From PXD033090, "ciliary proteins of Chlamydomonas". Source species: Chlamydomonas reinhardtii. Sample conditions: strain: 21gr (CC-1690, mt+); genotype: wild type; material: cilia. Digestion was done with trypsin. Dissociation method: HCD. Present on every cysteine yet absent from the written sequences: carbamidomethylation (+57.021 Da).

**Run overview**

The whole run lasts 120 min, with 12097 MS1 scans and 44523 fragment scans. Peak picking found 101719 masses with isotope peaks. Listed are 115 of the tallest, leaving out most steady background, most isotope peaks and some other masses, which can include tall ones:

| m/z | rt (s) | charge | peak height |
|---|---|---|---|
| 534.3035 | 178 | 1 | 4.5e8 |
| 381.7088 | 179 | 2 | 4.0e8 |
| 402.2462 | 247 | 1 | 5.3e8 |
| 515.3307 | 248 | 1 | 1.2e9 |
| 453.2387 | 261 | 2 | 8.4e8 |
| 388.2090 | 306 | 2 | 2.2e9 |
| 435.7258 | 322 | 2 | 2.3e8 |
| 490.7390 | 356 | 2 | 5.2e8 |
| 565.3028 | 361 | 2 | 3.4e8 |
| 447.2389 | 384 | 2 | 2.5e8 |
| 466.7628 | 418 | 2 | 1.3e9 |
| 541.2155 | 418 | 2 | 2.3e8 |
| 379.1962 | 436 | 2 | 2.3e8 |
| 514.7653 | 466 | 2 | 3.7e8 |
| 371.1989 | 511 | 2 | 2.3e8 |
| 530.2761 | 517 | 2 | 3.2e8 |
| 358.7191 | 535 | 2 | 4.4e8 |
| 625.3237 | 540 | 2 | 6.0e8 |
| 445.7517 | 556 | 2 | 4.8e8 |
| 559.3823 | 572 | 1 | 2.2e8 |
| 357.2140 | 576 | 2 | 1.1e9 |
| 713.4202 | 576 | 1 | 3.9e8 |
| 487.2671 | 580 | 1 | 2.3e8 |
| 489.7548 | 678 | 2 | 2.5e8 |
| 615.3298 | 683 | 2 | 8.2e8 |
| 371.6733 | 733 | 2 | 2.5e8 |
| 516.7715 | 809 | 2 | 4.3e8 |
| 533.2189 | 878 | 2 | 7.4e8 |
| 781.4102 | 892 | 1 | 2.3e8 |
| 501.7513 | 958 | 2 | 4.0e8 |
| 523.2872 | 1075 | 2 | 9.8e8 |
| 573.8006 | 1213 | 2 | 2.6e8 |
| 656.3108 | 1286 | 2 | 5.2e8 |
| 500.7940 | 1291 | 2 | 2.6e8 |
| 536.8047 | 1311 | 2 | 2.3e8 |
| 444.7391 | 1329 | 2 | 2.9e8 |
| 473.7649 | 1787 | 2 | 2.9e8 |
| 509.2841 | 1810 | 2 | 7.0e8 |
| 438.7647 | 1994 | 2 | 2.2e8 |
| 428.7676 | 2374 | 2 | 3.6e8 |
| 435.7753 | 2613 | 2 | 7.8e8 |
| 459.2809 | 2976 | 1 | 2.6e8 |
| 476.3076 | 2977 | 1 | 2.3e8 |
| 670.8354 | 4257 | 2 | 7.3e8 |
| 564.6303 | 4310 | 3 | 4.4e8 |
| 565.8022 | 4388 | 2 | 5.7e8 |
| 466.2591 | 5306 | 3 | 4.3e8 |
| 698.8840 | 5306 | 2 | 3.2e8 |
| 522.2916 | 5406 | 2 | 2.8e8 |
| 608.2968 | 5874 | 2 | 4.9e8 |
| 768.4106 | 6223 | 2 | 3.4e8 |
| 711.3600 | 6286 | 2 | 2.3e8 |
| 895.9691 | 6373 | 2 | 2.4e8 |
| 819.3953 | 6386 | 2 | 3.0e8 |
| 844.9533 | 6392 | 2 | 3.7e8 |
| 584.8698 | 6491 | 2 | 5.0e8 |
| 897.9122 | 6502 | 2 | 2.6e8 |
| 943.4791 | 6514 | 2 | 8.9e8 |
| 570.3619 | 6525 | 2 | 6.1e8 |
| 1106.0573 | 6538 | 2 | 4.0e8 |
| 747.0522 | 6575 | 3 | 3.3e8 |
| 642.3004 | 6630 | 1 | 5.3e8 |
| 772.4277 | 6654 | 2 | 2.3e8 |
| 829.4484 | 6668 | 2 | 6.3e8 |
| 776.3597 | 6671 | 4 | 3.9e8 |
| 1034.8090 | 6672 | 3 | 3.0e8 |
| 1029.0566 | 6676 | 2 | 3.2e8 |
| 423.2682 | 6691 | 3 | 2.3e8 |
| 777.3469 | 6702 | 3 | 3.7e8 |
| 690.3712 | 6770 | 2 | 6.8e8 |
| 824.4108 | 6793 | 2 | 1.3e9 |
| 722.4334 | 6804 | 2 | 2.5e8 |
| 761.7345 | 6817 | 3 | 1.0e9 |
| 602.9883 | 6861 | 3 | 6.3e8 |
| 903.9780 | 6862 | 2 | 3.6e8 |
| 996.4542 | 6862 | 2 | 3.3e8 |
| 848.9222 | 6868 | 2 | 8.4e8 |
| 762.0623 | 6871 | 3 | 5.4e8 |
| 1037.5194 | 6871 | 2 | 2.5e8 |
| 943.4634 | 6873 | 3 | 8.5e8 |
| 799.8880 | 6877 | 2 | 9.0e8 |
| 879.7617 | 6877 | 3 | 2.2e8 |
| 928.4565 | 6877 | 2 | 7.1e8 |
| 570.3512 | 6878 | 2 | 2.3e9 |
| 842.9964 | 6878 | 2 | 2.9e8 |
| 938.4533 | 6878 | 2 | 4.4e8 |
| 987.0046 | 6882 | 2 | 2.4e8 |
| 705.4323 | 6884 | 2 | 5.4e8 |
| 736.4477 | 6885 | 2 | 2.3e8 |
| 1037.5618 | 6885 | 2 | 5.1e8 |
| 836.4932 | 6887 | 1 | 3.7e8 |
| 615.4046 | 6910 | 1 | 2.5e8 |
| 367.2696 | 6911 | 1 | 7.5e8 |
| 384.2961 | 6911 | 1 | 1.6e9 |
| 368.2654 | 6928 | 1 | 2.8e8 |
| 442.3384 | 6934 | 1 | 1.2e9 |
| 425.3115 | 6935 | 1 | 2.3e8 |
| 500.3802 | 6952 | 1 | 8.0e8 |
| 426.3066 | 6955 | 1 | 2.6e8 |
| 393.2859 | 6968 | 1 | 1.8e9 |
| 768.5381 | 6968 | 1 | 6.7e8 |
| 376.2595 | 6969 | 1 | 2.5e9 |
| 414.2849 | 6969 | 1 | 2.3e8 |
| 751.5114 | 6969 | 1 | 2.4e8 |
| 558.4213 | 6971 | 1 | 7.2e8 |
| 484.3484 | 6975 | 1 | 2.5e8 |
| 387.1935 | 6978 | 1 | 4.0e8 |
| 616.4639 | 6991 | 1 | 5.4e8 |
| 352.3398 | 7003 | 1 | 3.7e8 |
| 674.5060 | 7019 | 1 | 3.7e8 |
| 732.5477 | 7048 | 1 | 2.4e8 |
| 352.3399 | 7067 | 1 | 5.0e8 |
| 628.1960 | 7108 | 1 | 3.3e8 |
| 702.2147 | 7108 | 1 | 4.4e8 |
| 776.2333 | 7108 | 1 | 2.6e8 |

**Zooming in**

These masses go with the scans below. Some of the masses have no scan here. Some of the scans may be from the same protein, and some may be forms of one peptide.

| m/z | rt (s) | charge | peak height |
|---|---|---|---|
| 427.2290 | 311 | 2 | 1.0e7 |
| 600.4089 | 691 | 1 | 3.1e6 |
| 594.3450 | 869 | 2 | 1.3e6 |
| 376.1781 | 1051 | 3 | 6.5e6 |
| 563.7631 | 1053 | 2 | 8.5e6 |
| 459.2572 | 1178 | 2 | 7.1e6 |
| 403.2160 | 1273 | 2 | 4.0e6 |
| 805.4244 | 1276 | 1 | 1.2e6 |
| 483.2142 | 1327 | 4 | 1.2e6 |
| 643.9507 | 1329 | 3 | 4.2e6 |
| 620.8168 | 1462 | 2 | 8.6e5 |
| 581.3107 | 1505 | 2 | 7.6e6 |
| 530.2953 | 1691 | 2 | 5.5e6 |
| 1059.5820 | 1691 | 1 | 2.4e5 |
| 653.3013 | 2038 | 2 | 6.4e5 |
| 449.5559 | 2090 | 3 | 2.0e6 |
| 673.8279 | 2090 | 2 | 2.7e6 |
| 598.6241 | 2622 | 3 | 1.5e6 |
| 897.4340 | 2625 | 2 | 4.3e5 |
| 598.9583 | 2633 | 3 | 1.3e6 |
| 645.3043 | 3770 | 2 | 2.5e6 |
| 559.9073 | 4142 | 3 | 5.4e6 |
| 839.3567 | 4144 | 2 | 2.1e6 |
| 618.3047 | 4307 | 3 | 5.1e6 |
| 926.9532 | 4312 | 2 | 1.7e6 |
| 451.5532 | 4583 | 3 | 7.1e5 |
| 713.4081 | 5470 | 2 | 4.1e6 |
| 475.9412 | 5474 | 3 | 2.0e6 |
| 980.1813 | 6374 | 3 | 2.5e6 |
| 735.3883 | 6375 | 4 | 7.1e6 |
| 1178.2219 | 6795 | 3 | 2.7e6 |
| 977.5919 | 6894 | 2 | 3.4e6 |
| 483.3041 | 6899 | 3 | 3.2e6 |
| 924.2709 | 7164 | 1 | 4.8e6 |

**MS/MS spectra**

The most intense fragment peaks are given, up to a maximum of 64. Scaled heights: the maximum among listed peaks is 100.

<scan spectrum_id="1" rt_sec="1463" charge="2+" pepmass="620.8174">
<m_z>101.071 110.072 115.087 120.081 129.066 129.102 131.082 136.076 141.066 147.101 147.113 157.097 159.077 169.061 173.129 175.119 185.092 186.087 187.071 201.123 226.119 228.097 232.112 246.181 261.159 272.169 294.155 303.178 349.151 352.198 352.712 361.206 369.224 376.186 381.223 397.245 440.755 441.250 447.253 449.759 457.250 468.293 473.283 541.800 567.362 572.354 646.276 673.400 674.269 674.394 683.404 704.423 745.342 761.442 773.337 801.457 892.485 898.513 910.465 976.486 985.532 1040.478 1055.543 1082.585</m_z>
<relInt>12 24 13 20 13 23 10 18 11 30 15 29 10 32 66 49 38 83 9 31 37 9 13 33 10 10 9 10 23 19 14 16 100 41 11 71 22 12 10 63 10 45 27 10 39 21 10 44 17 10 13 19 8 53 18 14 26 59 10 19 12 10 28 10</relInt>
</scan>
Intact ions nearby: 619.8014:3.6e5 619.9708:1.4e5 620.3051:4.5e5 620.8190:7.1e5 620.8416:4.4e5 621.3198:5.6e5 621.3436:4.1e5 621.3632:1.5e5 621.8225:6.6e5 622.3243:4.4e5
Ranked matches:
1. GQYMGHVVPPR (confidence 0.99)
Ion assignments: y_3 (369.22) | b_2 (186.09) | y_7 (761.44) | y_1 (175.12) | y_4 (468.29) | y_5 (567.36) | b_2-17 (169.06) | y_9 (1055.54) | y_8 (892.49) | imm. H (110.07) | b_3 (349.15) | y_6 (704.42) | y_3-17 (352.20) | b_7 (773.34) | imm. Y (136.08) | b_6 (674.27) | y_6(2+) (352.71) | imm. Q (101.07) | y_7(2+) (381.22) | a_6 (646.28) | y_2 (272.17) | int GHV (294.16) | a_7 (745.34)
Probable co-eluting peptide: ASPSPQTVAVAGR (2+, m/z 620.84): b_2 (159.08) | y_3 (303.18) | y_5 (473.28) | y_6 (572.35) | y_7 (673.40) | y_8 (801.46) | y_9 (898.51)

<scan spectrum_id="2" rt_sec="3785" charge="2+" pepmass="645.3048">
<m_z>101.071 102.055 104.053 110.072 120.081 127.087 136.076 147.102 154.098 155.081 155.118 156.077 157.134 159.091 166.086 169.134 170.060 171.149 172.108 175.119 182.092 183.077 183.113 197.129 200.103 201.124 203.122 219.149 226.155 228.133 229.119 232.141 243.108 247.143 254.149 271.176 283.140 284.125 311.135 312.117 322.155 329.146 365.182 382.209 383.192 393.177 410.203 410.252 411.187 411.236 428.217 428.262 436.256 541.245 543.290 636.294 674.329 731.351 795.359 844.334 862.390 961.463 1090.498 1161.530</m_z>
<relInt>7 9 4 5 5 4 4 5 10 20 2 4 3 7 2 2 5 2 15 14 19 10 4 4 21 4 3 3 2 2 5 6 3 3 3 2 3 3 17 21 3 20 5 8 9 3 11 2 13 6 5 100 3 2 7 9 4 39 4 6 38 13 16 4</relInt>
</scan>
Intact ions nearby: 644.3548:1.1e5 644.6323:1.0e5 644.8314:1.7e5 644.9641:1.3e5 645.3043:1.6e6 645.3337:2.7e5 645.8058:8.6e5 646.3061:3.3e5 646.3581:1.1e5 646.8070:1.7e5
Ranked matches:
1. QAEVMGMDPVGR (confidence 0.99)
Ion assignments: y_4 (428.26) | y_7 (731.35) | y_8 (862.39) | b_3-17 (312.12) | b_2 (200.10) | b_3 (329.15) | b_2-18 (182.09) | b_3-18 (311.14) | y_10 (1090.50) | a_2 (172.11) | y_1 (175.12) | y_9 (961.46) | b_4-17 (411.19) | b_4-18 (410.20) | b_2-17 (183.08) | imm. E (102.06) | precursor-18(2+) (636.29) | y_5 (543.29) | a_1 (101.07) | y_2 (232.14) | y_4-17 (411.24) | b_8-18 (844.33) | int EV (229.12) | b_4 (428.22) | imm. M (104.05) | y_6 (674.33) | int PV (197.13) | y_11 (1161.53) | int EV-28 (201.12) | int PVG (254.15) | int PV-28 (169.13) | b_5-18 (541.25) | y_4-18 (410.25)

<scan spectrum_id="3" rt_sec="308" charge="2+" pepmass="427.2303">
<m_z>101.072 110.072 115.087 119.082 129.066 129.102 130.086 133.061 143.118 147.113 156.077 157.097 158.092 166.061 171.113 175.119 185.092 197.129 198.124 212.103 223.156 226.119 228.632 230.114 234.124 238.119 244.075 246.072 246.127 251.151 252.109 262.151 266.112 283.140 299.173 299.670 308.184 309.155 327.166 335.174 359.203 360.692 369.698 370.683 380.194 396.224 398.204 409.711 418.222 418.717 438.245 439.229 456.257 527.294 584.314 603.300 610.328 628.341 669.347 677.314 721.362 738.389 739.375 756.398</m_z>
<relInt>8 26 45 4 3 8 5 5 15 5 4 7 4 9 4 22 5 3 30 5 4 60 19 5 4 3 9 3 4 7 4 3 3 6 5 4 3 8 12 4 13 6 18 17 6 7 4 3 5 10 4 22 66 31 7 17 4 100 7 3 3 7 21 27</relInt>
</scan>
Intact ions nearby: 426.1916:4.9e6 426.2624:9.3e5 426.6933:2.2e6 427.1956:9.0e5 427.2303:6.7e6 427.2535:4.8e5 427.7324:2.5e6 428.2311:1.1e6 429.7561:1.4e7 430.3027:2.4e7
Ranked matches:
1. PQTAPPSR (confidence 0.99)
Ion assignments: y_6 (628.34) | y_4 (456.26) | b_2 (226.12) | y_5 (527.29) | a_2 (198.12) | y_7 (756.40) | y_4-17 (439.23) | y_1 (175.12) | y_7-17 (739.38) | y_4(2+) (228.63) | y_7-18(2+) (369.70) | y_3 (359.20) | b_3 (327.17) | precursor-17(2+) (418.72) | imm. Q (101.07) | b_3-18 (309.16) | int PS-28 (157.10) | y_7-18 (738.39) | b_4-18 (380.19) | int QT (230.11) | precursor-18(2+) (418.22) | int PS (185.09) | a_3 (299.17) | int QT-18 (212.10) | b_4 (398.20) | y_1-17 (158.09) | y_4-18 (438.25) | y_6-18 (610.33) | y_2 (262.15)

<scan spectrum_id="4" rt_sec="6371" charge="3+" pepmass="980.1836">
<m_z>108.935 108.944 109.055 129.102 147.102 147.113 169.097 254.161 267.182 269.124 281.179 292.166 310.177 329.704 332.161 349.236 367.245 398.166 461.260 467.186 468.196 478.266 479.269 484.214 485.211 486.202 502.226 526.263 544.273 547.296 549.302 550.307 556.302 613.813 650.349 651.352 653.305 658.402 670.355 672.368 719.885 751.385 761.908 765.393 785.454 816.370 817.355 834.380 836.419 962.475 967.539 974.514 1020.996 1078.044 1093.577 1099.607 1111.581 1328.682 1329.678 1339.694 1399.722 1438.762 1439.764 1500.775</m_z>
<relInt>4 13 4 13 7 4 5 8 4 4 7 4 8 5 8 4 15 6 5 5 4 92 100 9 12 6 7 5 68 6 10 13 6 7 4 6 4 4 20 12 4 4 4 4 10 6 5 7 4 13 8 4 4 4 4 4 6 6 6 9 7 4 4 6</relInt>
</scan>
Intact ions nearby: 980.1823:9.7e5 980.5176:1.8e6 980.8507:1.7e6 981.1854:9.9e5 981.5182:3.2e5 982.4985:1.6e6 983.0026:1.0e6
Ranked matches:
1. IPRPPPPPDGSIDVTADNSNILKPGNEK (confidence 0.99)
Ion assignments: y_5 (544.27) | b_13(2+) (670.36) | b_3 (367.25) | y_10(2+) (550.31) | y_1-18 (129.10) | y_6 (672.37) | y_7 (785.45) | b_13 (1339.69) | b_9 (967.54) | y_13 (1399.72) | b_5(2+) (281.18) | b_11 (1111.58) | y_12 isotope (1329.68) | y_14 (1500.78) | b_11-18(2+) (547.30) | y_12 (1328.68) | int PGNE (398.17) | b_11(2+) (556.30) | y_5-18 (526.26) | b_6(2+) (329.70) | b_14(2+) (719.89) | b_6 (658.40) | b_11-18 (1093.58) | b_14 isotope (1439.76) | precursor-17(3+) (974.51) | b_20(2+) (1021.00) | y_1 (147.11) | y_10 (1099.61) | int PGN (269.12) | b_15-17(2+) (761.91) | b_14 (1438.76) | int PPP (292.17) | b_3-18 (349.24)

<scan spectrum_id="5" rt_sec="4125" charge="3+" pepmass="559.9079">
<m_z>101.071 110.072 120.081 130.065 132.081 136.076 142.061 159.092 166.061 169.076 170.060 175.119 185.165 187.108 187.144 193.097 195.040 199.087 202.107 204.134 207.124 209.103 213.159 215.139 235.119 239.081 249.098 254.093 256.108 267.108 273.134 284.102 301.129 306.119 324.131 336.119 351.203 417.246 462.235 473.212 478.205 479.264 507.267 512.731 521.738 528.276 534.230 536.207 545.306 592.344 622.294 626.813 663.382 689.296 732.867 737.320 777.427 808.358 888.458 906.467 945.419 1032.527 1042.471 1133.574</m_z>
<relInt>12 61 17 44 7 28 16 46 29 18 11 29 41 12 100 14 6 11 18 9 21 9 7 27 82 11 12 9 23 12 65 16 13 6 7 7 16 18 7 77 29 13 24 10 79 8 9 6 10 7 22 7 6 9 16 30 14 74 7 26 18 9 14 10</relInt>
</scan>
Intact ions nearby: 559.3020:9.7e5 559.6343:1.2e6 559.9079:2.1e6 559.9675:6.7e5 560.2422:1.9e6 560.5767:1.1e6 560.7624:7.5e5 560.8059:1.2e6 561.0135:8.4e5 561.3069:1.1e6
Ranked matches:
1. NWGYDPHADDFNAR (confidence 0.99)
Ion assignments: int PH (235.12) | y_9(2+) (521.74) | y_8(2+) (473.21) | y_7 (808.36) | a_2 (273.13) | imm. H (110.07) | imm. W (159.09) | y_6 (737.32) | y_1 (175.12) | imm. Y (136.08) | y_4 (507.27) | y_5 (622.29) | int PH-28 (207.12) | y_8 (945.42) | imm. F (120.08) | b_2-17 (284.10) | y_9 (1042.47) | b_2 (301.13) | y_9-18(2+) (512.73) | int HA (209.10) | y_12(2+) (689.30) | int HAD (324.13) | int GYD (336.12) | int PHADD (536.21)

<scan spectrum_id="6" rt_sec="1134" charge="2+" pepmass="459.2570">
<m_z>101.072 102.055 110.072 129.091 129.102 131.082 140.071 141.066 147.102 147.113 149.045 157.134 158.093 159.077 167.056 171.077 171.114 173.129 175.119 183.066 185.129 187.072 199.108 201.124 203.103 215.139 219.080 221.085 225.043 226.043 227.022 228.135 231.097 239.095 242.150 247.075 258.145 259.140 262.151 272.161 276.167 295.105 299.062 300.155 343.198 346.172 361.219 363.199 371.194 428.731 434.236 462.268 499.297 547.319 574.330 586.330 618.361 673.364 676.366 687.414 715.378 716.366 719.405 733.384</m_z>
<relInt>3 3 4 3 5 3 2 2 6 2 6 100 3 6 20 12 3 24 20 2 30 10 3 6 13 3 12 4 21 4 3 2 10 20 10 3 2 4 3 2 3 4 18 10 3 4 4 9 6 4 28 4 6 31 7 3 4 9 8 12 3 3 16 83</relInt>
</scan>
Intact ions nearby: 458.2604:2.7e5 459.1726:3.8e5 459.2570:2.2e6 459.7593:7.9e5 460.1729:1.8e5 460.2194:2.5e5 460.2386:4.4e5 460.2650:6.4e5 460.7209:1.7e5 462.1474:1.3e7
Ranked matches:
1. ALGELASTR (confidence 0.99)
Ion assignments: a_2 (157.13) | y_7 (733.38) | y_5 (547.32) | b_2 (185.13) | y_4 (434.24) | y_1 (175.12) | int LGE (300.16) | int GE (187.07) | b_3 (242.15) | y_3 (363.20) | y_6 (676.37) | int AS (159.08) | b_4 (371.19) | y_3-17 (346.17) | y_2-17 (259.14) | int AS-28 (131.08) | int LG (171.11) | imm. E (102.06) | y_1-17 (158.09) | y_2 (276.17) | a_4 (343.20) | y_7-18 (715.38) | int LAS (272.16) | int AS-18 (141.07)

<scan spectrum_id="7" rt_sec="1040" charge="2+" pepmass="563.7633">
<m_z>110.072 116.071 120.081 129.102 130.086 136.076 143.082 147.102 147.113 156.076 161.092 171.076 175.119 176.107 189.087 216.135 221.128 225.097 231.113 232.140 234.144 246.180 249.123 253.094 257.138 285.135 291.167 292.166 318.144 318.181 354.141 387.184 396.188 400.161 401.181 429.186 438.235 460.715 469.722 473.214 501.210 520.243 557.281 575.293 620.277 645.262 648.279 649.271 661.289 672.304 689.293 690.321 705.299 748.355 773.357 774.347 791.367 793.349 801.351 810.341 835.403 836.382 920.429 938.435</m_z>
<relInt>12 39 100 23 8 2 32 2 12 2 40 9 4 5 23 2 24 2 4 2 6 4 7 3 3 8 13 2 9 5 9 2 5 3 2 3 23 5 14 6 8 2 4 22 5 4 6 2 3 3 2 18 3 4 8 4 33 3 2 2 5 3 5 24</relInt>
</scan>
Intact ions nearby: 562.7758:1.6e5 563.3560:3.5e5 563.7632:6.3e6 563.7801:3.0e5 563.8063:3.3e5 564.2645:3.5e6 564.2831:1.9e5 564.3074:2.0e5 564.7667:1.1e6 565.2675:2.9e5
Ranked matches:
1. STFTDHFGSK (confidence 0.99)
Ion assignments: imm. F (120.08) | a_2 (161.09) | y_7 (791.37) | y_8 (938.44) | int TF-28 (221.13) | b_2 (189.09) | y_1-18 (129.10) | y_4 (438.24) | y_5 (575.29) | y_6 (690.32) | y_8(2+) (469.72) | y_3 (291.17) | y_1 (147.11) | imm. H (110.07) | b_3-18 (318.14) | int TDH (354.14) | b_2-18 (171.08) | y_1-17 (130.09) | int FTDH (501.21) | y_7-18 (773.36) | int HF (285.14) | int TF (249.12) | y_2 (234.14) | y_8-18 (920.43) | y_7(2+) (396.19) | y_8-18(2+) (460.72) | y_7-17 (774.35) | int TF-18 (231.11) | y_5-18 (557.28) | int DH (253.09) | int DHF (400.16) | int HF-28 (257.14) | y_6-18 (672.30) | int HFGS (429.19) | a_6 (661.29) | int DH-28 (225.10) | y_2-18 (216.14) | y_9(2+) (520.24) | y_7-18(2+) (387.18) | b_6 (689.29)

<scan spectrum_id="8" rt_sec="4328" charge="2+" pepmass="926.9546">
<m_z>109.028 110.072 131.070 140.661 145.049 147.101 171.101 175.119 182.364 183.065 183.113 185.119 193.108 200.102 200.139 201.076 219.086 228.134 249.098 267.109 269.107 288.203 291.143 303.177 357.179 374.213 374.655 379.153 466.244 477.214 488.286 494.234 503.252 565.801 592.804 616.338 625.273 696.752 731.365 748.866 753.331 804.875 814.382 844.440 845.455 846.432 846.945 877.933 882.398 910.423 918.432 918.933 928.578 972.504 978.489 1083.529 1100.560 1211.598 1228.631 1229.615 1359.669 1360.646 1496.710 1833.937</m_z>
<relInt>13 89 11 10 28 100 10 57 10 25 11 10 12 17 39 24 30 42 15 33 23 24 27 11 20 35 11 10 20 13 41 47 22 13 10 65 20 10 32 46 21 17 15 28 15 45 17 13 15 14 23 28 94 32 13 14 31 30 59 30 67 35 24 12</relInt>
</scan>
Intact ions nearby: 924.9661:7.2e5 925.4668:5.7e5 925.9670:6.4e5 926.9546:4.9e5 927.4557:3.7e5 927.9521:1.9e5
Ranked matches:
1. NLEHMQQQLDLEAQR (confidence 0.99)
Ion assignments: imm. H (110.07) | y_11 (1359.67) | y_5 (616.34) | y_10 (1228.63) | y_1 (175.12) | b_4 (494.23) | y_12(2+) (748.87) | b_2 (228.13) | a_2 (200.14) | y_3 (374.21) | int EH (267.11) | y_6 (731.37) | y_8 (972.50) | y_9 (1100.56) | y_10-17 (1211.60) | precursor-17(2+) isotope (918.93) | y_7 (844.44) | y_12 (1496.71) | precursor-17(2+) (918.43) | int HM (269.11) | y_4 (503.25) | b_6 (753.33) | b_5 (625.27) | b_3 (357.18) | y_13-17(2+) (804.88) | int AQ (200.10) | int EH-18 (249.10) | y_9-17 (1083.53) | b_4-17 (477.21) | y_2 (303.18)

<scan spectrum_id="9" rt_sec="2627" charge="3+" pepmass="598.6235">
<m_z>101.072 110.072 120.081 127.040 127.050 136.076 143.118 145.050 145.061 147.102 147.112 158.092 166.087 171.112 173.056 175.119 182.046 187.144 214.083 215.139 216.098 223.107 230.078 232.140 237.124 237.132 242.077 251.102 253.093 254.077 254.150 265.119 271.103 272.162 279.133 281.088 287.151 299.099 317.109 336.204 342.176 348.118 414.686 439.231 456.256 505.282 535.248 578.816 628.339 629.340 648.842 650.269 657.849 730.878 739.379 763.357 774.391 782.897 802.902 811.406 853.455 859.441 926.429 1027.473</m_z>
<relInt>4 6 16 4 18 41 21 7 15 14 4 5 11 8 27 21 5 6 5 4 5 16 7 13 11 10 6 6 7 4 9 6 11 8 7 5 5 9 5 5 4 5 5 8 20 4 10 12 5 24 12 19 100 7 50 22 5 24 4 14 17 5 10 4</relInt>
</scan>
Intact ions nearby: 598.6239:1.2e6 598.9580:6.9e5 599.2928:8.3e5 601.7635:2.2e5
Compared with scan 3, this peptide measures about 940.40 Da heavier. The peaks in common include that scan's y_1, y_4 and y_6.
Ranked matches:
1. GN(deam)GSYGTFRPQTAPPSR (confidence 0.95)
Ion assignments: y_12(2+) (657.85) | y_13(2+) (739.38) | imm. Y (136.08) | b_2 (173.06) | y_14(2+) (782.90) | y_11(2+) (629.34) | y_1 (175.12) | y_4 (456.26) | y_8 (853.46) | int SY-28 (223.11) | imm. F (120.08) | a_2 (145.06) | y_15(2+) (811.41) | y_12-18(2+) (648.84) | y_10(2+) (578.82) | b_4-18 (299.10) | y_4-17 (439.23) | b_3 (230.08) | int SY (251.10) | y_1-17 (158.09) | b_4 (317.11) | y_6 (628.34) | y_14-17(2+) (774.39) | y_9(2+) (505.28) | y_15-17(2+) (802.90) | imm. Q (101.07) | y_3-17 (342.18)

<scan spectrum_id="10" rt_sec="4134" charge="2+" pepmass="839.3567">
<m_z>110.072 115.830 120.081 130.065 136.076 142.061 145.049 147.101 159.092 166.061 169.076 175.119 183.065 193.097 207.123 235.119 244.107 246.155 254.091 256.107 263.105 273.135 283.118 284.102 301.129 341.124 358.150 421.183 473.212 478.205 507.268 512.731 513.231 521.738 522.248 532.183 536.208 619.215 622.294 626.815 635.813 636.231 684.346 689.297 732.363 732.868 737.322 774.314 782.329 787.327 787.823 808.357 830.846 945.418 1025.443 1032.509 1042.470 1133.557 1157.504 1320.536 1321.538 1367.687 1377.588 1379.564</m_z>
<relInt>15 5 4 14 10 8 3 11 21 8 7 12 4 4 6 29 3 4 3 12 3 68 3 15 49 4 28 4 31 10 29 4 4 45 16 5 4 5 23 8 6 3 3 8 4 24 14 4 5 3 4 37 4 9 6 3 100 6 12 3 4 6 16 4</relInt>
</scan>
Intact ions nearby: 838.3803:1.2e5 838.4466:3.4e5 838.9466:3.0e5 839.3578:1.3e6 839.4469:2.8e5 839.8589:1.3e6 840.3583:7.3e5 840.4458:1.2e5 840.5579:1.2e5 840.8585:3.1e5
The same neutral mass as scan 5, in a different charge state and at about the same time. Shared peaks include scan 5's y_5, y_6, y_7, y_8, y_8(2+), y_9, y_9(2+) and y_12(2+).
Ranked matches:
1. NWGYDPHADDFNAR (confidence 0.99)
Ion assignments: y_9 (1042.47) | a_2 (273.14) | b_2 (301.13) | y_9(2+) (521.74) | y_7 (808.36) | y_8(2+) (473.21) | y_4 (507.27) | int PH (235.12) | b_3 (358.15) | y_5 (622.29) | imm. W (159.09) | y_12 (1377.59) | imm. H (110.07) | b_2-17 (284.10) | y_6 (737.32) | y_1 (175.12) | y_10 (1157.50) | imm. Y (136.08) | y_8 (945.42) | y_12(2+) (689.30) | int PH-28 (207.12) | y_9-17 (1025.44) | y_13(2+) (782.33) | b_5-17 (619.22) | b_3-17 (341.12) | y_9-17(2+) (513.23) | y_9-18(2+) (512.73) | precursor-17(2+) (830.85) | y_2 (246.16) | imm. F (120.08) | int PHADD (536.21) | int DPHA (421.18) | b_2-18 (283.12) | int WG (244.11)

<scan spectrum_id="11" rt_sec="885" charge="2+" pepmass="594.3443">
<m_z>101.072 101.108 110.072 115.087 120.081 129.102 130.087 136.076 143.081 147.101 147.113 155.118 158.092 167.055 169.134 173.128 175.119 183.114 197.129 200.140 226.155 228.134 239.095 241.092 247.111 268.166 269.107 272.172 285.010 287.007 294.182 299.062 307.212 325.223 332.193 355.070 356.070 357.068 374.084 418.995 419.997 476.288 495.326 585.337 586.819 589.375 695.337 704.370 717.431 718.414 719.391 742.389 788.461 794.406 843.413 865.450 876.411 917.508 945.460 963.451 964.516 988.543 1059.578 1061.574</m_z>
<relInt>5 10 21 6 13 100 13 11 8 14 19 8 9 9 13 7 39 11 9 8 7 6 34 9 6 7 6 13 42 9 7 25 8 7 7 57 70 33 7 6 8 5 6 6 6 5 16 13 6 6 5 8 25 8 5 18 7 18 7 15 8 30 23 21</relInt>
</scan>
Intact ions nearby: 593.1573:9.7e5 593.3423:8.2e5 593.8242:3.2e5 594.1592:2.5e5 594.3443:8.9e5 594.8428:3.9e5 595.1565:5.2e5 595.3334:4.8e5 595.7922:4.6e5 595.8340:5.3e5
Ranked matches:
1. KAAEAQLTLSR (confidence 0.99)
Ion assignments: y_1 (175.12) | y_9 (988.54) | y_7 (788.46) | y_10 (1059.58) | y_8 (917.51) | b_2-17 (183.11) | a_1 (101.11) | y_1-17 (158.09) | b_2 (200.14) | y_6 (717.43) | precursor-18(2+) (585.34) | y_5 (589.38) | y_4 (476.29) | imm. Q (101.07)

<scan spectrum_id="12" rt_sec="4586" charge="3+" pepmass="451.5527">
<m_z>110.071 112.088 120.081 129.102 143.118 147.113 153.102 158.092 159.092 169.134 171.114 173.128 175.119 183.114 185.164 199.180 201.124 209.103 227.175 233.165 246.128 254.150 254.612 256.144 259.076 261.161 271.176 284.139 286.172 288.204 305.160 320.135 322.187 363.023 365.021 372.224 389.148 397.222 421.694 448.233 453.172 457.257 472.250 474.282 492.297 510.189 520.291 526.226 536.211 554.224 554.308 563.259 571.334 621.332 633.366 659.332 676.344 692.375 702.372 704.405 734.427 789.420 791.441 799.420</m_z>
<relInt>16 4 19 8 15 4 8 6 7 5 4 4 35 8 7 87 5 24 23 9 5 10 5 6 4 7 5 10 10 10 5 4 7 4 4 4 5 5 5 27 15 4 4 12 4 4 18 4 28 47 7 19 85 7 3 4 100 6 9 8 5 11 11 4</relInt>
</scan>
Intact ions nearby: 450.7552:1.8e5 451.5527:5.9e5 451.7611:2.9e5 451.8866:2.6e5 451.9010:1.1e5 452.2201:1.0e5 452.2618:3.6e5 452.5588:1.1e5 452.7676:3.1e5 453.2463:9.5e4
Ranked matches:
1. HAEDTPMPWLR (confidence 0.99)
Ion assignments: y_4 (571.33) | b_5 (554.22) | y_1 (175.12) | b_5-18 (536.21) | b_2 (209.10) | imm. H (110.07) | b_4 (453.17) | y_3 (474.28) | y_4(2+) (286.17) | y_2 (288.20) | y_5 (702.37) | y_4-17 (554.31) | imm. W (159.09) | y_1-17 (158.09) | int PWL (397.22) | y_2-17 (271.18) | y_3-17 (457.26) | imm. R-17 (112.09) | b_3-18 (320.14) | a_5 (526.23) | y_6 (799.42)

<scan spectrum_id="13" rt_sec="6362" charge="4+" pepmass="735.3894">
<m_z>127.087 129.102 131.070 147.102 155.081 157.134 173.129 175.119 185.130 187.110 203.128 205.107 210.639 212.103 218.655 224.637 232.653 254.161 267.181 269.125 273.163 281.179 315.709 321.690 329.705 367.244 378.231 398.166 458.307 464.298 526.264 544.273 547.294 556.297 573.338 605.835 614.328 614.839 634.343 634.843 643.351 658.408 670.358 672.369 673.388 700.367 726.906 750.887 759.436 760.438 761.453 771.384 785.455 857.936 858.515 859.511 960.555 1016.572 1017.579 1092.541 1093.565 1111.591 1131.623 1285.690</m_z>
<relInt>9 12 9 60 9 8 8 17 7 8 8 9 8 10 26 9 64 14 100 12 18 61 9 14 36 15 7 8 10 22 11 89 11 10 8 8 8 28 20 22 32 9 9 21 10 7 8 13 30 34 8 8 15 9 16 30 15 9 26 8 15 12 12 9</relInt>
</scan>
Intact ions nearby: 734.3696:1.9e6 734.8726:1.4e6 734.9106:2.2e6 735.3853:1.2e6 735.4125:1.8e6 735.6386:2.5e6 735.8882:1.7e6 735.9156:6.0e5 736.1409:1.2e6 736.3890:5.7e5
Same neutral mass as scan 4, in a different charge state and at about the same time. The peaks in common include that scan's b_6, b_6(2+), b_11, b_11(2+), b_13(2+), y_5, y_6 and y_7.
Ranked matches:
1. IPRPPPPPDGSIDVTADNSNILKPGNEK (confidence 0.90)
Ion assignments: y_5 (544.27) | b_4(2+) (232.65) | b_5(2+) (281.18) | b_6(2+) (329.71) | b_4 (464.30) | y_6 (672.37) | b_3-18(2+) (175.12) | b_3 (367.24) | y_7 (785.46) | y_14(2+) (750.89) | y_1-18 (129.10) | int PGN (269.13) | b_11 (1111.59) | b_11-18(2+) (547.29) | y_5-18 (526.26) | b_11(2+) (556.30) | b_6 (658.41) | y_16(2+) (857.94) | b_13(2+) (670.36) | y_21(2+) (1092.54) | int PGNE (398.17) | y_13(2+) (700.37) | b_7(2+) (378.23)
Probable co-eluting peptide: LAGPNGTVSVDALVR (2+, m/z 734.91): b_2 (185.13) | y_4 (458.31) | y_5 (573.34) | y_7 (759.44) | y_10 (1016.57)

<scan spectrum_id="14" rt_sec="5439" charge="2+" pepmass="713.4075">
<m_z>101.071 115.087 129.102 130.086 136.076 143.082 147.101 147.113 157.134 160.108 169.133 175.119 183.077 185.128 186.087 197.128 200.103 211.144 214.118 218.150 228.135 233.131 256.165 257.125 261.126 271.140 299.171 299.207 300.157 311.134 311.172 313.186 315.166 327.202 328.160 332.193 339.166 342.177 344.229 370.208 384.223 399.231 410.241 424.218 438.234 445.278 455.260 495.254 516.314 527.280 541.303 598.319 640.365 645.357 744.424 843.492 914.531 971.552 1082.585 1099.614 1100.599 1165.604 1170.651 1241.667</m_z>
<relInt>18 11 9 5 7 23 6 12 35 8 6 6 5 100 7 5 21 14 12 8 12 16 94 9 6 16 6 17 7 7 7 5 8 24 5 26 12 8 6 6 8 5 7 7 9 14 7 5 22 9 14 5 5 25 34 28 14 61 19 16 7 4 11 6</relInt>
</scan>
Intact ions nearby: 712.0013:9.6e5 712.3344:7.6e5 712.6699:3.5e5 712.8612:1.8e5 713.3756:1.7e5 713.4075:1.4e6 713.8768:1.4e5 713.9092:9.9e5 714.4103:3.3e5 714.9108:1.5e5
Ranked matches:
1. LAAAQGAVVEALNAK (confidence 0.99)
Ion assignments: b_2 (185.13) | b_3 (256.17) | y_10 (971.55) | a_2 (157.13) | y_7 (744.42) | y_8 (843.49) | y_3 (332.19) | y_6 (645.36) | b_4 (327.20) | int AA (143.08) | y_5 (516.31) | int AQ (200.10) | y_11-17 (1082.59) | imm. Q (101.07) | a_4 (299.21) | y_11 (1099.61) | int AAQ (271.14) | y_11-18(2+) (541.30) | y_9 (914.53) | y_4 (445.28) | y_1 (147.11) | int LN (228.14) | int AAA (214.12) | y_12 (1170.65) | int AA-28 (115.09) | int AQG (257.13) | b_5-17 (438.23) | y_1-18 (129.10) | int AAAQ (342.18) | y_2 (218.15) | y_3-17 (315.17) | b_5 (455.26) | int QG (186.09) | int VEA (300.16) | int ALN (299.17) | int ALNA (370.21) | int AAQG (328.16) | b_6-17 (495.25) | y_1-17 (130.09)

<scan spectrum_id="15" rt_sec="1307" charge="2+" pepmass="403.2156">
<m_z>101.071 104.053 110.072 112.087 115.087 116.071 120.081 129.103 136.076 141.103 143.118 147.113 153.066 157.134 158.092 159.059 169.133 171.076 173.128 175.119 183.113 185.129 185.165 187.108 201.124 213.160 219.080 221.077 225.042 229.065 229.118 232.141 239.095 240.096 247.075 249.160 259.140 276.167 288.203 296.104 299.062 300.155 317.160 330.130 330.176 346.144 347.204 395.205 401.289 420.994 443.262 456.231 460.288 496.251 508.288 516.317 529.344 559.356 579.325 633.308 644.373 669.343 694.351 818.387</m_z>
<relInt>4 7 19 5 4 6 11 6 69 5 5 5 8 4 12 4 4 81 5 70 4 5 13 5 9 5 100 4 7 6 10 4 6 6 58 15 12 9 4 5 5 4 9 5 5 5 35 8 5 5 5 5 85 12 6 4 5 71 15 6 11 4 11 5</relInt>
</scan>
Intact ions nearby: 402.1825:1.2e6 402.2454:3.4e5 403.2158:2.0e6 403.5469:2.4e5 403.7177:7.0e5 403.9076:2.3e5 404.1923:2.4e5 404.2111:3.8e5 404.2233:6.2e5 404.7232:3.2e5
Ranked matches:
1. DMVLATR (confidence 0.99)
Ion assignments: a_2 (219.08) | y_4 (460.29) | y_5 (559.36) | y_1 (175.12) | b_2 (247.08) | y_3 (347.20) | int VL-28 (185.17) | y_1-17 (158.09) | y_2-17 (259.14) | y_2 (276.17) | imm. M (104.05) | b_2-18 (229.07) | y_3-17 (330.18) | int VL (213.16) | int LA (185.13) | imm. R-17 (112.09) | b_3 (346.14) | y_4-17 (443.26) | int LA-28 (157.13)

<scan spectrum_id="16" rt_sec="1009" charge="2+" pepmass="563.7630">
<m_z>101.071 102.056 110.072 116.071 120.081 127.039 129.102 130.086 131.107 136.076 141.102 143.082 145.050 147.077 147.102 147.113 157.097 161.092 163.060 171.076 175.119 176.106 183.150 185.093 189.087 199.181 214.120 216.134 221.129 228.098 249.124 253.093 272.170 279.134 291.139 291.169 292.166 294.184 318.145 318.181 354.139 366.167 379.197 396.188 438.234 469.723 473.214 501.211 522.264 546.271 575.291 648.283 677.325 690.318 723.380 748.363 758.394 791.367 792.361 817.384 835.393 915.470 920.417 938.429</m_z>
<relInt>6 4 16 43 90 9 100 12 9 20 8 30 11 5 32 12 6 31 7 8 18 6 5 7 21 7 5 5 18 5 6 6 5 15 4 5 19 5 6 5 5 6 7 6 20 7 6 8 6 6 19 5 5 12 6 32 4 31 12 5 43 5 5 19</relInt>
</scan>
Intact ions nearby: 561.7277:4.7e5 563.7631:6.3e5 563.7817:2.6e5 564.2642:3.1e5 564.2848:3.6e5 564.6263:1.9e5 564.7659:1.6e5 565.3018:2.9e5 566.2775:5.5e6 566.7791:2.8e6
The same precursor as scan 7. The peaks in common include that scan's y_3, y_4, y_5, y_6, y_7, y_7(2+), y_8 and y_8(2+).
Ranked matches:
1. STFTDHFGSK (confidence 0.99)
Ion assignments: y_1-18 (129.10) | imm. F (120.08) | a_2 (161.09) | y_7 (791.37) | b_2 (189.09) | y_4 (438.23) | y_5 (575.29) | y_8 (938.43) | imm. H (110.07) | y_6 (690.32) | y_1 (147.11) | y_1-17 (130.09) | int FTDH (501.21) | b_2-18 (171.08) | y_8(2+) (469.72) | b_3-18 (318.15) | y_7(2+) (396.19) | y_8-18 (920.42) | y_3 (291.17) | y_2-18 (216.13) | int TDH (354.14)

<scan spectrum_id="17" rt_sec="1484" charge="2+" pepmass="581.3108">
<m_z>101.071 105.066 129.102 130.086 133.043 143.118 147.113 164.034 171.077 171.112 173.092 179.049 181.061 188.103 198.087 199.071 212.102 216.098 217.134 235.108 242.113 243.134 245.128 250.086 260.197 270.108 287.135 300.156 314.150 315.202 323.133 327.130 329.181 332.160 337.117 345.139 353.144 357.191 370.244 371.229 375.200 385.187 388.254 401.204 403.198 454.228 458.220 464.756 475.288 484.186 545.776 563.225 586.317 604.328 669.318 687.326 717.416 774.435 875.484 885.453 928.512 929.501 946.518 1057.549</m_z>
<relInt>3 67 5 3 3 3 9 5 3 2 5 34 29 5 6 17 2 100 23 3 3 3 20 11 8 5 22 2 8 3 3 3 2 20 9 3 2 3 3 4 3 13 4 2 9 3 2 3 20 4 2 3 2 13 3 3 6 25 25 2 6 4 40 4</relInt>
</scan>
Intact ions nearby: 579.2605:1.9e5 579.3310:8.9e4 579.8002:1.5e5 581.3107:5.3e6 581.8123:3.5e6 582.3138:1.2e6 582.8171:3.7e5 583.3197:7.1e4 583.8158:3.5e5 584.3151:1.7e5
Ranked matches:
1. SQATGLESQLK (confidence 0.99)
Ion assignments: b_2 (216.10) | y_9 (946.52) | y_7 (774.44) | y_8 (875.48) | b_3 (287.14) | y_4 (475.29) | b_2-17 (199.07) | y_5 (604.33) | y_1 (147.11) | y_2 (260.20) | b_2-18 (198.09) | y_6 (717.42) | y_9-18 (928.51) | b_3-17 (270.11) | a_2 (188.10) | y_1-18 (129.10) | int AT (173.09) | y_3-17 (371.23) | y_3 (388.25) | y_9-17 (929.50) | y_10-17 (1057.55) | y_3-18 (370.24) | y_1-17 (130.09) | int GL-28 (143.12) | int ESQ (345.14) | y_9-18(2+) (464.76) | b_7-18 (669.32) | b_7 (687.33) | int ESQ-18 (327.13) | imm. Q (101.07) | int LE (243.13) | int GL (171.11) | int TGLE (401.20) | int GLE (300.16) | y_5-18 (586.32) | int SQL (329.18)

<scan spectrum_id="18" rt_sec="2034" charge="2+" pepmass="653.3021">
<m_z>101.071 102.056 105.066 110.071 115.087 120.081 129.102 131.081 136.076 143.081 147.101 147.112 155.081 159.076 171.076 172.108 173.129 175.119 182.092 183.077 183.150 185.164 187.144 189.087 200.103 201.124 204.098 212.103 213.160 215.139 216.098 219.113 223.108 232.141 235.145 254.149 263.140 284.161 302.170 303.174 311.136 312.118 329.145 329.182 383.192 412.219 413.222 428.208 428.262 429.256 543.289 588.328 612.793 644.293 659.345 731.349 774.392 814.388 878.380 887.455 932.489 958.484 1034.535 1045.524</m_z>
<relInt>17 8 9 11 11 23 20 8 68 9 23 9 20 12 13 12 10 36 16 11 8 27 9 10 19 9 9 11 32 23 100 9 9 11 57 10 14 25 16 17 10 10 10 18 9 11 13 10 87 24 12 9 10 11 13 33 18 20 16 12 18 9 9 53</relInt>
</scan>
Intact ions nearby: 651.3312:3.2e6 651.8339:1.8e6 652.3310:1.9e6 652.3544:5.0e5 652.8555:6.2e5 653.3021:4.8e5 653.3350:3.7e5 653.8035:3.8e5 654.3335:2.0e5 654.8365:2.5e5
Against scan 2, this peptide measures about 15.99 Da heavier. Shared peaks include scan 2's b_2, b_3, b_4, y_1, y_2, y_4, y_5 and y_7. Moved by the same mass: scan 2's y_8 to 878.38.
Ranked matches:
1. QAEVM(ox)GMDPVGR (confidence 0.99)
Ion assignments: y_4 (428.26) | y_1 (175.12) | y_7 (731.35) | y_8-64 (814.39) | b_2 (200.10) | a_1 (101.07) | b_2-18 (182.09) | y_8 (878.38) | a_2 (172.11) | y_5 (543.29) | y_2 (232.14) | precursor-18(2+) (644.29) | b_2-17 (183.08) | b_3-18 (311.14) | b_3 (329.15) | int PVG (254.15) | b_3-17 (312.12) | b_4 (428.21) | imm. E (102.06)

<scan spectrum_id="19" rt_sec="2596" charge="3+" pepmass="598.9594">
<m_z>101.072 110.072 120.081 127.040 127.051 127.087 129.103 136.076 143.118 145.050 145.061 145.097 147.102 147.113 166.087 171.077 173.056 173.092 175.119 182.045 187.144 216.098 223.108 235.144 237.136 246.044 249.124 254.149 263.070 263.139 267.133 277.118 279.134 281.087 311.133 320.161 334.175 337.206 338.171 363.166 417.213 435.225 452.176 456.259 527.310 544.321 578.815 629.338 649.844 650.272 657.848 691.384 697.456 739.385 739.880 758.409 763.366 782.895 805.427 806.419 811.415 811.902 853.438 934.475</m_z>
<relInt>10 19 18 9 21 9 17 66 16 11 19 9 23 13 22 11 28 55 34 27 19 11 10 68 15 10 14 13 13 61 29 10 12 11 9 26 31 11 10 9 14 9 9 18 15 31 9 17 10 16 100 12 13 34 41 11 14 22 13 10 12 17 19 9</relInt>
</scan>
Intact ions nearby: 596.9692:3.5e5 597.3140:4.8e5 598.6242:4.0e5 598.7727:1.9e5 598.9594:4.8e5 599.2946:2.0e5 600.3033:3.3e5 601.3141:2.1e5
Ranked matches:
1. GN(deam)GSYGTFRPQTAPPSR at M+1 (confidence 0.90)
Ion assignments: y_12(2+) (657.85) | imm. Y (136.08) | y_13(2+) isotope (739.88) | y_1 (175.12) | y_13(2+) (739.39) | b_2 (173.06) | y_14(2+) (782.90) | a_2 (145.06) | y_4 (456.26) | imm. F (120.08) | y_11(2+) (629.34) | y_15(2+) (811.42) | imm. Q (101.07) | y_10(2+) (578.82)

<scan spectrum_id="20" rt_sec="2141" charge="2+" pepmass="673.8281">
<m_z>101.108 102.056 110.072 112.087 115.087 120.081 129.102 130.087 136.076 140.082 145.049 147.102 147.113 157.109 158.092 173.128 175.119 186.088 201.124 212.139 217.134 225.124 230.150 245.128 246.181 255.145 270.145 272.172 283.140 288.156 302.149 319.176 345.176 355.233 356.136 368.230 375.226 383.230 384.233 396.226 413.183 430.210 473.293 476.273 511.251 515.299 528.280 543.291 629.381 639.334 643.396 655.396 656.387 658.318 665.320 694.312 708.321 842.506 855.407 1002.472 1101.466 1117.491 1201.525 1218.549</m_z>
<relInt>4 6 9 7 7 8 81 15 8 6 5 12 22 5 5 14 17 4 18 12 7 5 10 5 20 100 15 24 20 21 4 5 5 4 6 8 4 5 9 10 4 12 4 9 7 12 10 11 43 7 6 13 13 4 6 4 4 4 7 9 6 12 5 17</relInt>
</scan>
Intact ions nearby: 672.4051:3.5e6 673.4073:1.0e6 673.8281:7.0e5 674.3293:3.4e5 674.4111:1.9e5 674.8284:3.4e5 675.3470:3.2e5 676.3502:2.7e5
Ranked matches:
1. KTDFSEYTEVK (confidence 0.99)
Ion assignments: y_1-18 (129.10) | y_1 (147.11) | y_2 (246.18) | y_10 (1218.55) | y_1-17 (130.09) | b_2-18 (212.14) | y_9 (1117.49) | b_2 (230.15) | y_8 (1002.47) | y_4 (476.27) | imm. Y (136.08) | imm. F (120.08) | y_7 (855.41) | y_5 (639.33) | b_9 (1101.47) | precursor-17(2+) (665.32) | imm. E (102.06) | b_3 (345.18) | y_10-17 (1201.53) | b_6 (708.32) | a_1 (101.11) | y_3 (375.23)

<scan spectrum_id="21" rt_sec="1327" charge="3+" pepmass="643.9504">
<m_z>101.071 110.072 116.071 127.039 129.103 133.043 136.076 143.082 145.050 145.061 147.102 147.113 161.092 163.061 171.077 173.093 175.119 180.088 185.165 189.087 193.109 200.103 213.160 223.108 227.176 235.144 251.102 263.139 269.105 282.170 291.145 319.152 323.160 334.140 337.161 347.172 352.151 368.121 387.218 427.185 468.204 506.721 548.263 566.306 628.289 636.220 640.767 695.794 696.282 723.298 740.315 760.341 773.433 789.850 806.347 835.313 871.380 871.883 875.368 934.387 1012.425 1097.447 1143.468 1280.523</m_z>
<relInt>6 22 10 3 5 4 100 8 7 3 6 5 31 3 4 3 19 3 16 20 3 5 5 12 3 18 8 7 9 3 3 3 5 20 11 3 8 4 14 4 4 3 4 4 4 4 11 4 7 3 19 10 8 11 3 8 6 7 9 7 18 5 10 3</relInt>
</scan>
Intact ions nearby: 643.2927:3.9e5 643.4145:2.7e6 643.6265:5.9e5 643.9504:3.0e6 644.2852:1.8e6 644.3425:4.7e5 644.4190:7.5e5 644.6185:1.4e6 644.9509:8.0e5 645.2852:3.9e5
Ranked matches:
1. TSYVAQHMHDDPGMNAR (confidence 0.99)
Ion assignments: imm. Y (136.08) | a_2 (161.09) | imm. H (110.07) | b_2 (189.09) | b_3-18 (334.14) | y_13(2+) (740.32) | y_1 (175.12) | int YV-28 (235.14) | y_9 (1012.43) | int SY-28 (223.11) | int AQH (337.16) | y_14(2+) (789.85) | y_11(2+) (640.77) | y_10 (1143.47) | y_7 (760.34) | int HM (269.11) | y_8 (875.37) | b_3 (352.15) | int SY (251.10) | y_15(2+) isotope (871.88) | y_12-17(2+) (696.28) | int YV (263.14) | y_15(2+) (871.38) | imm. Q (101.07) | y_6(2+) (323.16) | int AQ (200.10) | b_2-18 (171.08) | y_6-17 (628.29) | int AQHM (468.20) | int HDD (368.12) | y_12-18(2+) (695.79) | y_5 (548.26) | y_11 (1280.52) | y_9(2+) (506.72)

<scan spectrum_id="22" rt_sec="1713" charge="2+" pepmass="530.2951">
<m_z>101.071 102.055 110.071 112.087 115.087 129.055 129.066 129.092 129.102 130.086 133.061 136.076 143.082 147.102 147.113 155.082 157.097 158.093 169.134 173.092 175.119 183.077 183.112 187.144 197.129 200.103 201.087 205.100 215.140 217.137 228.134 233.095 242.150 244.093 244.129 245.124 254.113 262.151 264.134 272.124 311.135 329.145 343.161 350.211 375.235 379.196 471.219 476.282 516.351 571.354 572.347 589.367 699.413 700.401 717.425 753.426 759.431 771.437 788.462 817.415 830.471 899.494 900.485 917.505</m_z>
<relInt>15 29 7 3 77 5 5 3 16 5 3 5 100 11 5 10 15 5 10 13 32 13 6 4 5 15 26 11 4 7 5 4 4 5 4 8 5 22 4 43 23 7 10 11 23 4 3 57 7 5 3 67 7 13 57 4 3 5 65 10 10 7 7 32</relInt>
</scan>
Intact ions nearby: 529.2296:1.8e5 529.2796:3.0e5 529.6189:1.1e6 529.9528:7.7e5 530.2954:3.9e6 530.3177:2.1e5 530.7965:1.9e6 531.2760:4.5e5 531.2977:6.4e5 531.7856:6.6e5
Relative to scan 11, this peptide measures about 128.10 Da lighter. The peaks in common include scan 11's y_1, y_4, y_5, y_6, y_7 and y_8.
Ranked matches:
1. AAEAQLTLSR (confidence 0.99)
Ion assignments: b_2 (143.08) | a_2 (115.09) | y_5 (589.37) | y_7 (788.46) | y_4 (476.28) | y_6 (717.43) | b_3 (272.12) | y_1 (175.12) | y_8 (917.51) | imm. E (102.06) | int AE (201.09) | int EAQ-18 (311.14) | y_3 (375.24) | y_2 (262.15) | int AQ (200.10) | imm. Q (101.07) | int AE-28 (173.09) | y_6-17 (700.40) | int AE-18 (183.08) | y_6-18(2+) (350.21) | b_4 (343.16) | y_2-17 (245.12) | y_8-17 (900.49) | y_8-18 (899.49) | int EAQ (329.15) | y_6-18 (699.41) | y_7-17 (771.44) | int LT-18 (197.13) | y_1-17 (158.09) | b_3-18 (254.11) | y_5-18 (571.35) | int LT-28 (187.14) | int QL (242.15) | int LT (215.14) | a_3 (244.13) | b_5 (471.22) | imm. R-17 (112.09)

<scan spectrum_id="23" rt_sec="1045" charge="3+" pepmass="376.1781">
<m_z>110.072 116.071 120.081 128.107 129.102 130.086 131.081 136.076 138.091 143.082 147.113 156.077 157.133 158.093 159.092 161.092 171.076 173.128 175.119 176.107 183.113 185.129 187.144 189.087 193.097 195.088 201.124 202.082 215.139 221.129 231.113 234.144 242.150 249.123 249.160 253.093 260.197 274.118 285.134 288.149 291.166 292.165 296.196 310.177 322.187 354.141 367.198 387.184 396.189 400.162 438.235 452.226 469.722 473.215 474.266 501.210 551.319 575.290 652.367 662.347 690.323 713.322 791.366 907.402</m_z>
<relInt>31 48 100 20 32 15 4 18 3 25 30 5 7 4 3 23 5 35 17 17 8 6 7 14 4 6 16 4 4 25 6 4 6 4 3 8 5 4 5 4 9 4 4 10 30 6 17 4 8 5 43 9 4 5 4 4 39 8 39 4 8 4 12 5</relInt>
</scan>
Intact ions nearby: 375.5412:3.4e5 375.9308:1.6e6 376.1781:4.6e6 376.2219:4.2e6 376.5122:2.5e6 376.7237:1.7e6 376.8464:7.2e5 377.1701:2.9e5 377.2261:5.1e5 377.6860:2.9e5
The same neutral mass as scan 7, in a different charge state and at about the same time. The peaks in common include scan 7's y_2, y_3, y_4, y_5, y_6, y_7, y_7(2+) and y_8(2+).
Ranked matches:
1. STFTDHFGSK (confidence 0.99)
Ion assignments: imm. F (120.08) | y_4 (438.24) | y_1-18 (129.10) | imm. H (110.07) | y_1 (147.11) | a_2 (161.09) | y_1-17 (130.09) | b_2 (189.09) | y_7 (791.37) | y_3 (291.17) | y_5 (575.29) | y_7(2+) (396.19) | y_6 (690.32) | int TDH (354.14) | b_2-18 (171.08) | int DHF (400.16) | y_2 (234.14) | int FTDH (501.21) | y_7-18(2+) (387.18) | y_8(2+) (469.72) | y_5(2+) (288.15)

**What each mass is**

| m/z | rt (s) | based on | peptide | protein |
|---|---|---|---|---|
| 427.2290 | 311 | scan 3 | PQTAPPSR | RSP17 |
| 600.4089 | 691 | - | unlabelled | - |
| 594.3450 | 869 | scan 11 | KAAEAQLTLSR | RSP17 |
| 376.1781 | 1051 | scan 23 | STFTDHFGSK | Flagellar associated protein (A0A2K3DSZ7) |
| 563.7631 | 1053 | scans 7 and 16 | STFTDHFGSK | Flagellar associated protein (A0A2K3DSZ7) |
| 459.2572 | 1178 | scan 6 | ALGELASTR | Flagellar associated protein (A0A2K3DSZ7) |
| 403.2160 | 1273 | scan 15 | DMVLATR | RSP17 |
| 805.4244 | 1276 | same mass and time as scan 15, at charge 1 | DMVLATR | RSP17 |
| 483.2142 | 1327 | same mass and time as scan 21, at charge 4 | TSYVAQHMHDDPGMNAR | Flagellar associated protein (A0A2K3DSZ7) |
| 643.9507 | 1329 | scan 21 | TSYVAQHMHDDPGMNAR | Flagellar associated protein (A0A2K3DSZ7) |
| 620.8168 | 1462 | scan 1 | GQYMGHVVPPR | Flagellar associated protein (A0A2K3DSZ7) |
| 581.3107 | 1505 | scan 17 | SQATGLESQLK | RSP17 |
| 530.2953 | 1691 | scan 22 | AAEAQLTLSR | RSP17 |
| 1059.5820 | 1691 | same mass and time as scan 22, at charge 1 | AAEAQLTLSR | RSP17 |
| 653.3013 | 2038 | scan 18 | QAEVM(ox)GMDPVGR | Flagellar associated protein (A0A2K3DSZ7) |
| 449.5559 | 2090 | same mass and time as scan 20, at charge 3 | KTDFSEYTEVK | Flagellar associated protein (A0A2K3DSZ7) |
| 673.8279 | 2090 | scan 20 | KTDFSEYTEVK | Flagellar associated protein (A0A2K3DSZ7) |
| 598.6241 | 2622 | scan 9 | GN(deam)GSYGTFRPQTAPPSR | RSP17 |
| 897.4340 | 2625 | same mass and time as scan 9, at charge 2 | GN(deam)GSYGTFRPQTAPPSR | RSP17 |
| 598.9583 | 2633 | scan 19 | GN(deam)GSYGTFRPQTAPPSR at M+1 | RSP17 |
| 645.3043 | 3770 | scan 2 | QAEVMGMDPVGR | Flagellar associated protein (A0A2K3DSZ7) |
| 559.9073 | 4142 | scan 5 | NWGYDPHADDFNAR | Flagellar associated protein (A0A2K3DSZ7) |
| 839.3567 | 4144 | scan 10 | NWGYDPHADDFNAR | Flagellar associated protein (A0A2K3DSZ7) |
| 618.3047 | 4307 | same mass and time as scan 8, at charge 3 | NLEHMQQQLDLEAQR | RSP17 |
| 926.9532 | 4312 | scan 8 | NLEHMQQQLDLEAQR | RSP17 |
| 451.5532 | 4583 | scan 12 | HAEDTPMPWLR | RSP17 |
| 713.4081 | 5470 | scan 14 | LAAAQGAVVEALNAK | RSP17 |
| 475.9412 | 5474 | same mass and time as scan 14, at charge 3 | LAAAQGAVVEALNAK | RSP17 |
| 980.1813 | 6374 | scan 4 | IPRPPPPPDGSIDVTADNSNILKPGNEK | RSP17 |
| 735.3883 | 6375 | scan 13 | IPRPPPPPDGSIDVTADNSNILKPGNEK | RSP17 |
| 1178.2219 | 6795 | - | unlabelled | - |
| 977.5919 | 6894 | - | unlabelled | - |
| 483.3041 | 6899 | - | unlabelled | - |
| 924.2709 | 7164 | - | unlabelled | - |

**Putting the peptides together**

- Scans 1, 2, 5, 6, 7, 10, 16, 18, 20, 21 and 23: 7 peptides of Flagellar associated protein (CHLRE_05g238280v5, A0A2K3DSZ7). These scans cover residues 11-24, 43-51, 63-79, 101-111, 163-174, 196-205 and 222-232 of its 240 residues.
- Scans 3, 4, 8, 9, 11, 12, 13, 14, 15, 17, 19 and 22: 10 peptides of Radial spoke protein 17 (RSP17, Q27YT8). These scans cover residues 11-27, 39-49, 107-141, 262-298 and 324-338 of its 926 residues.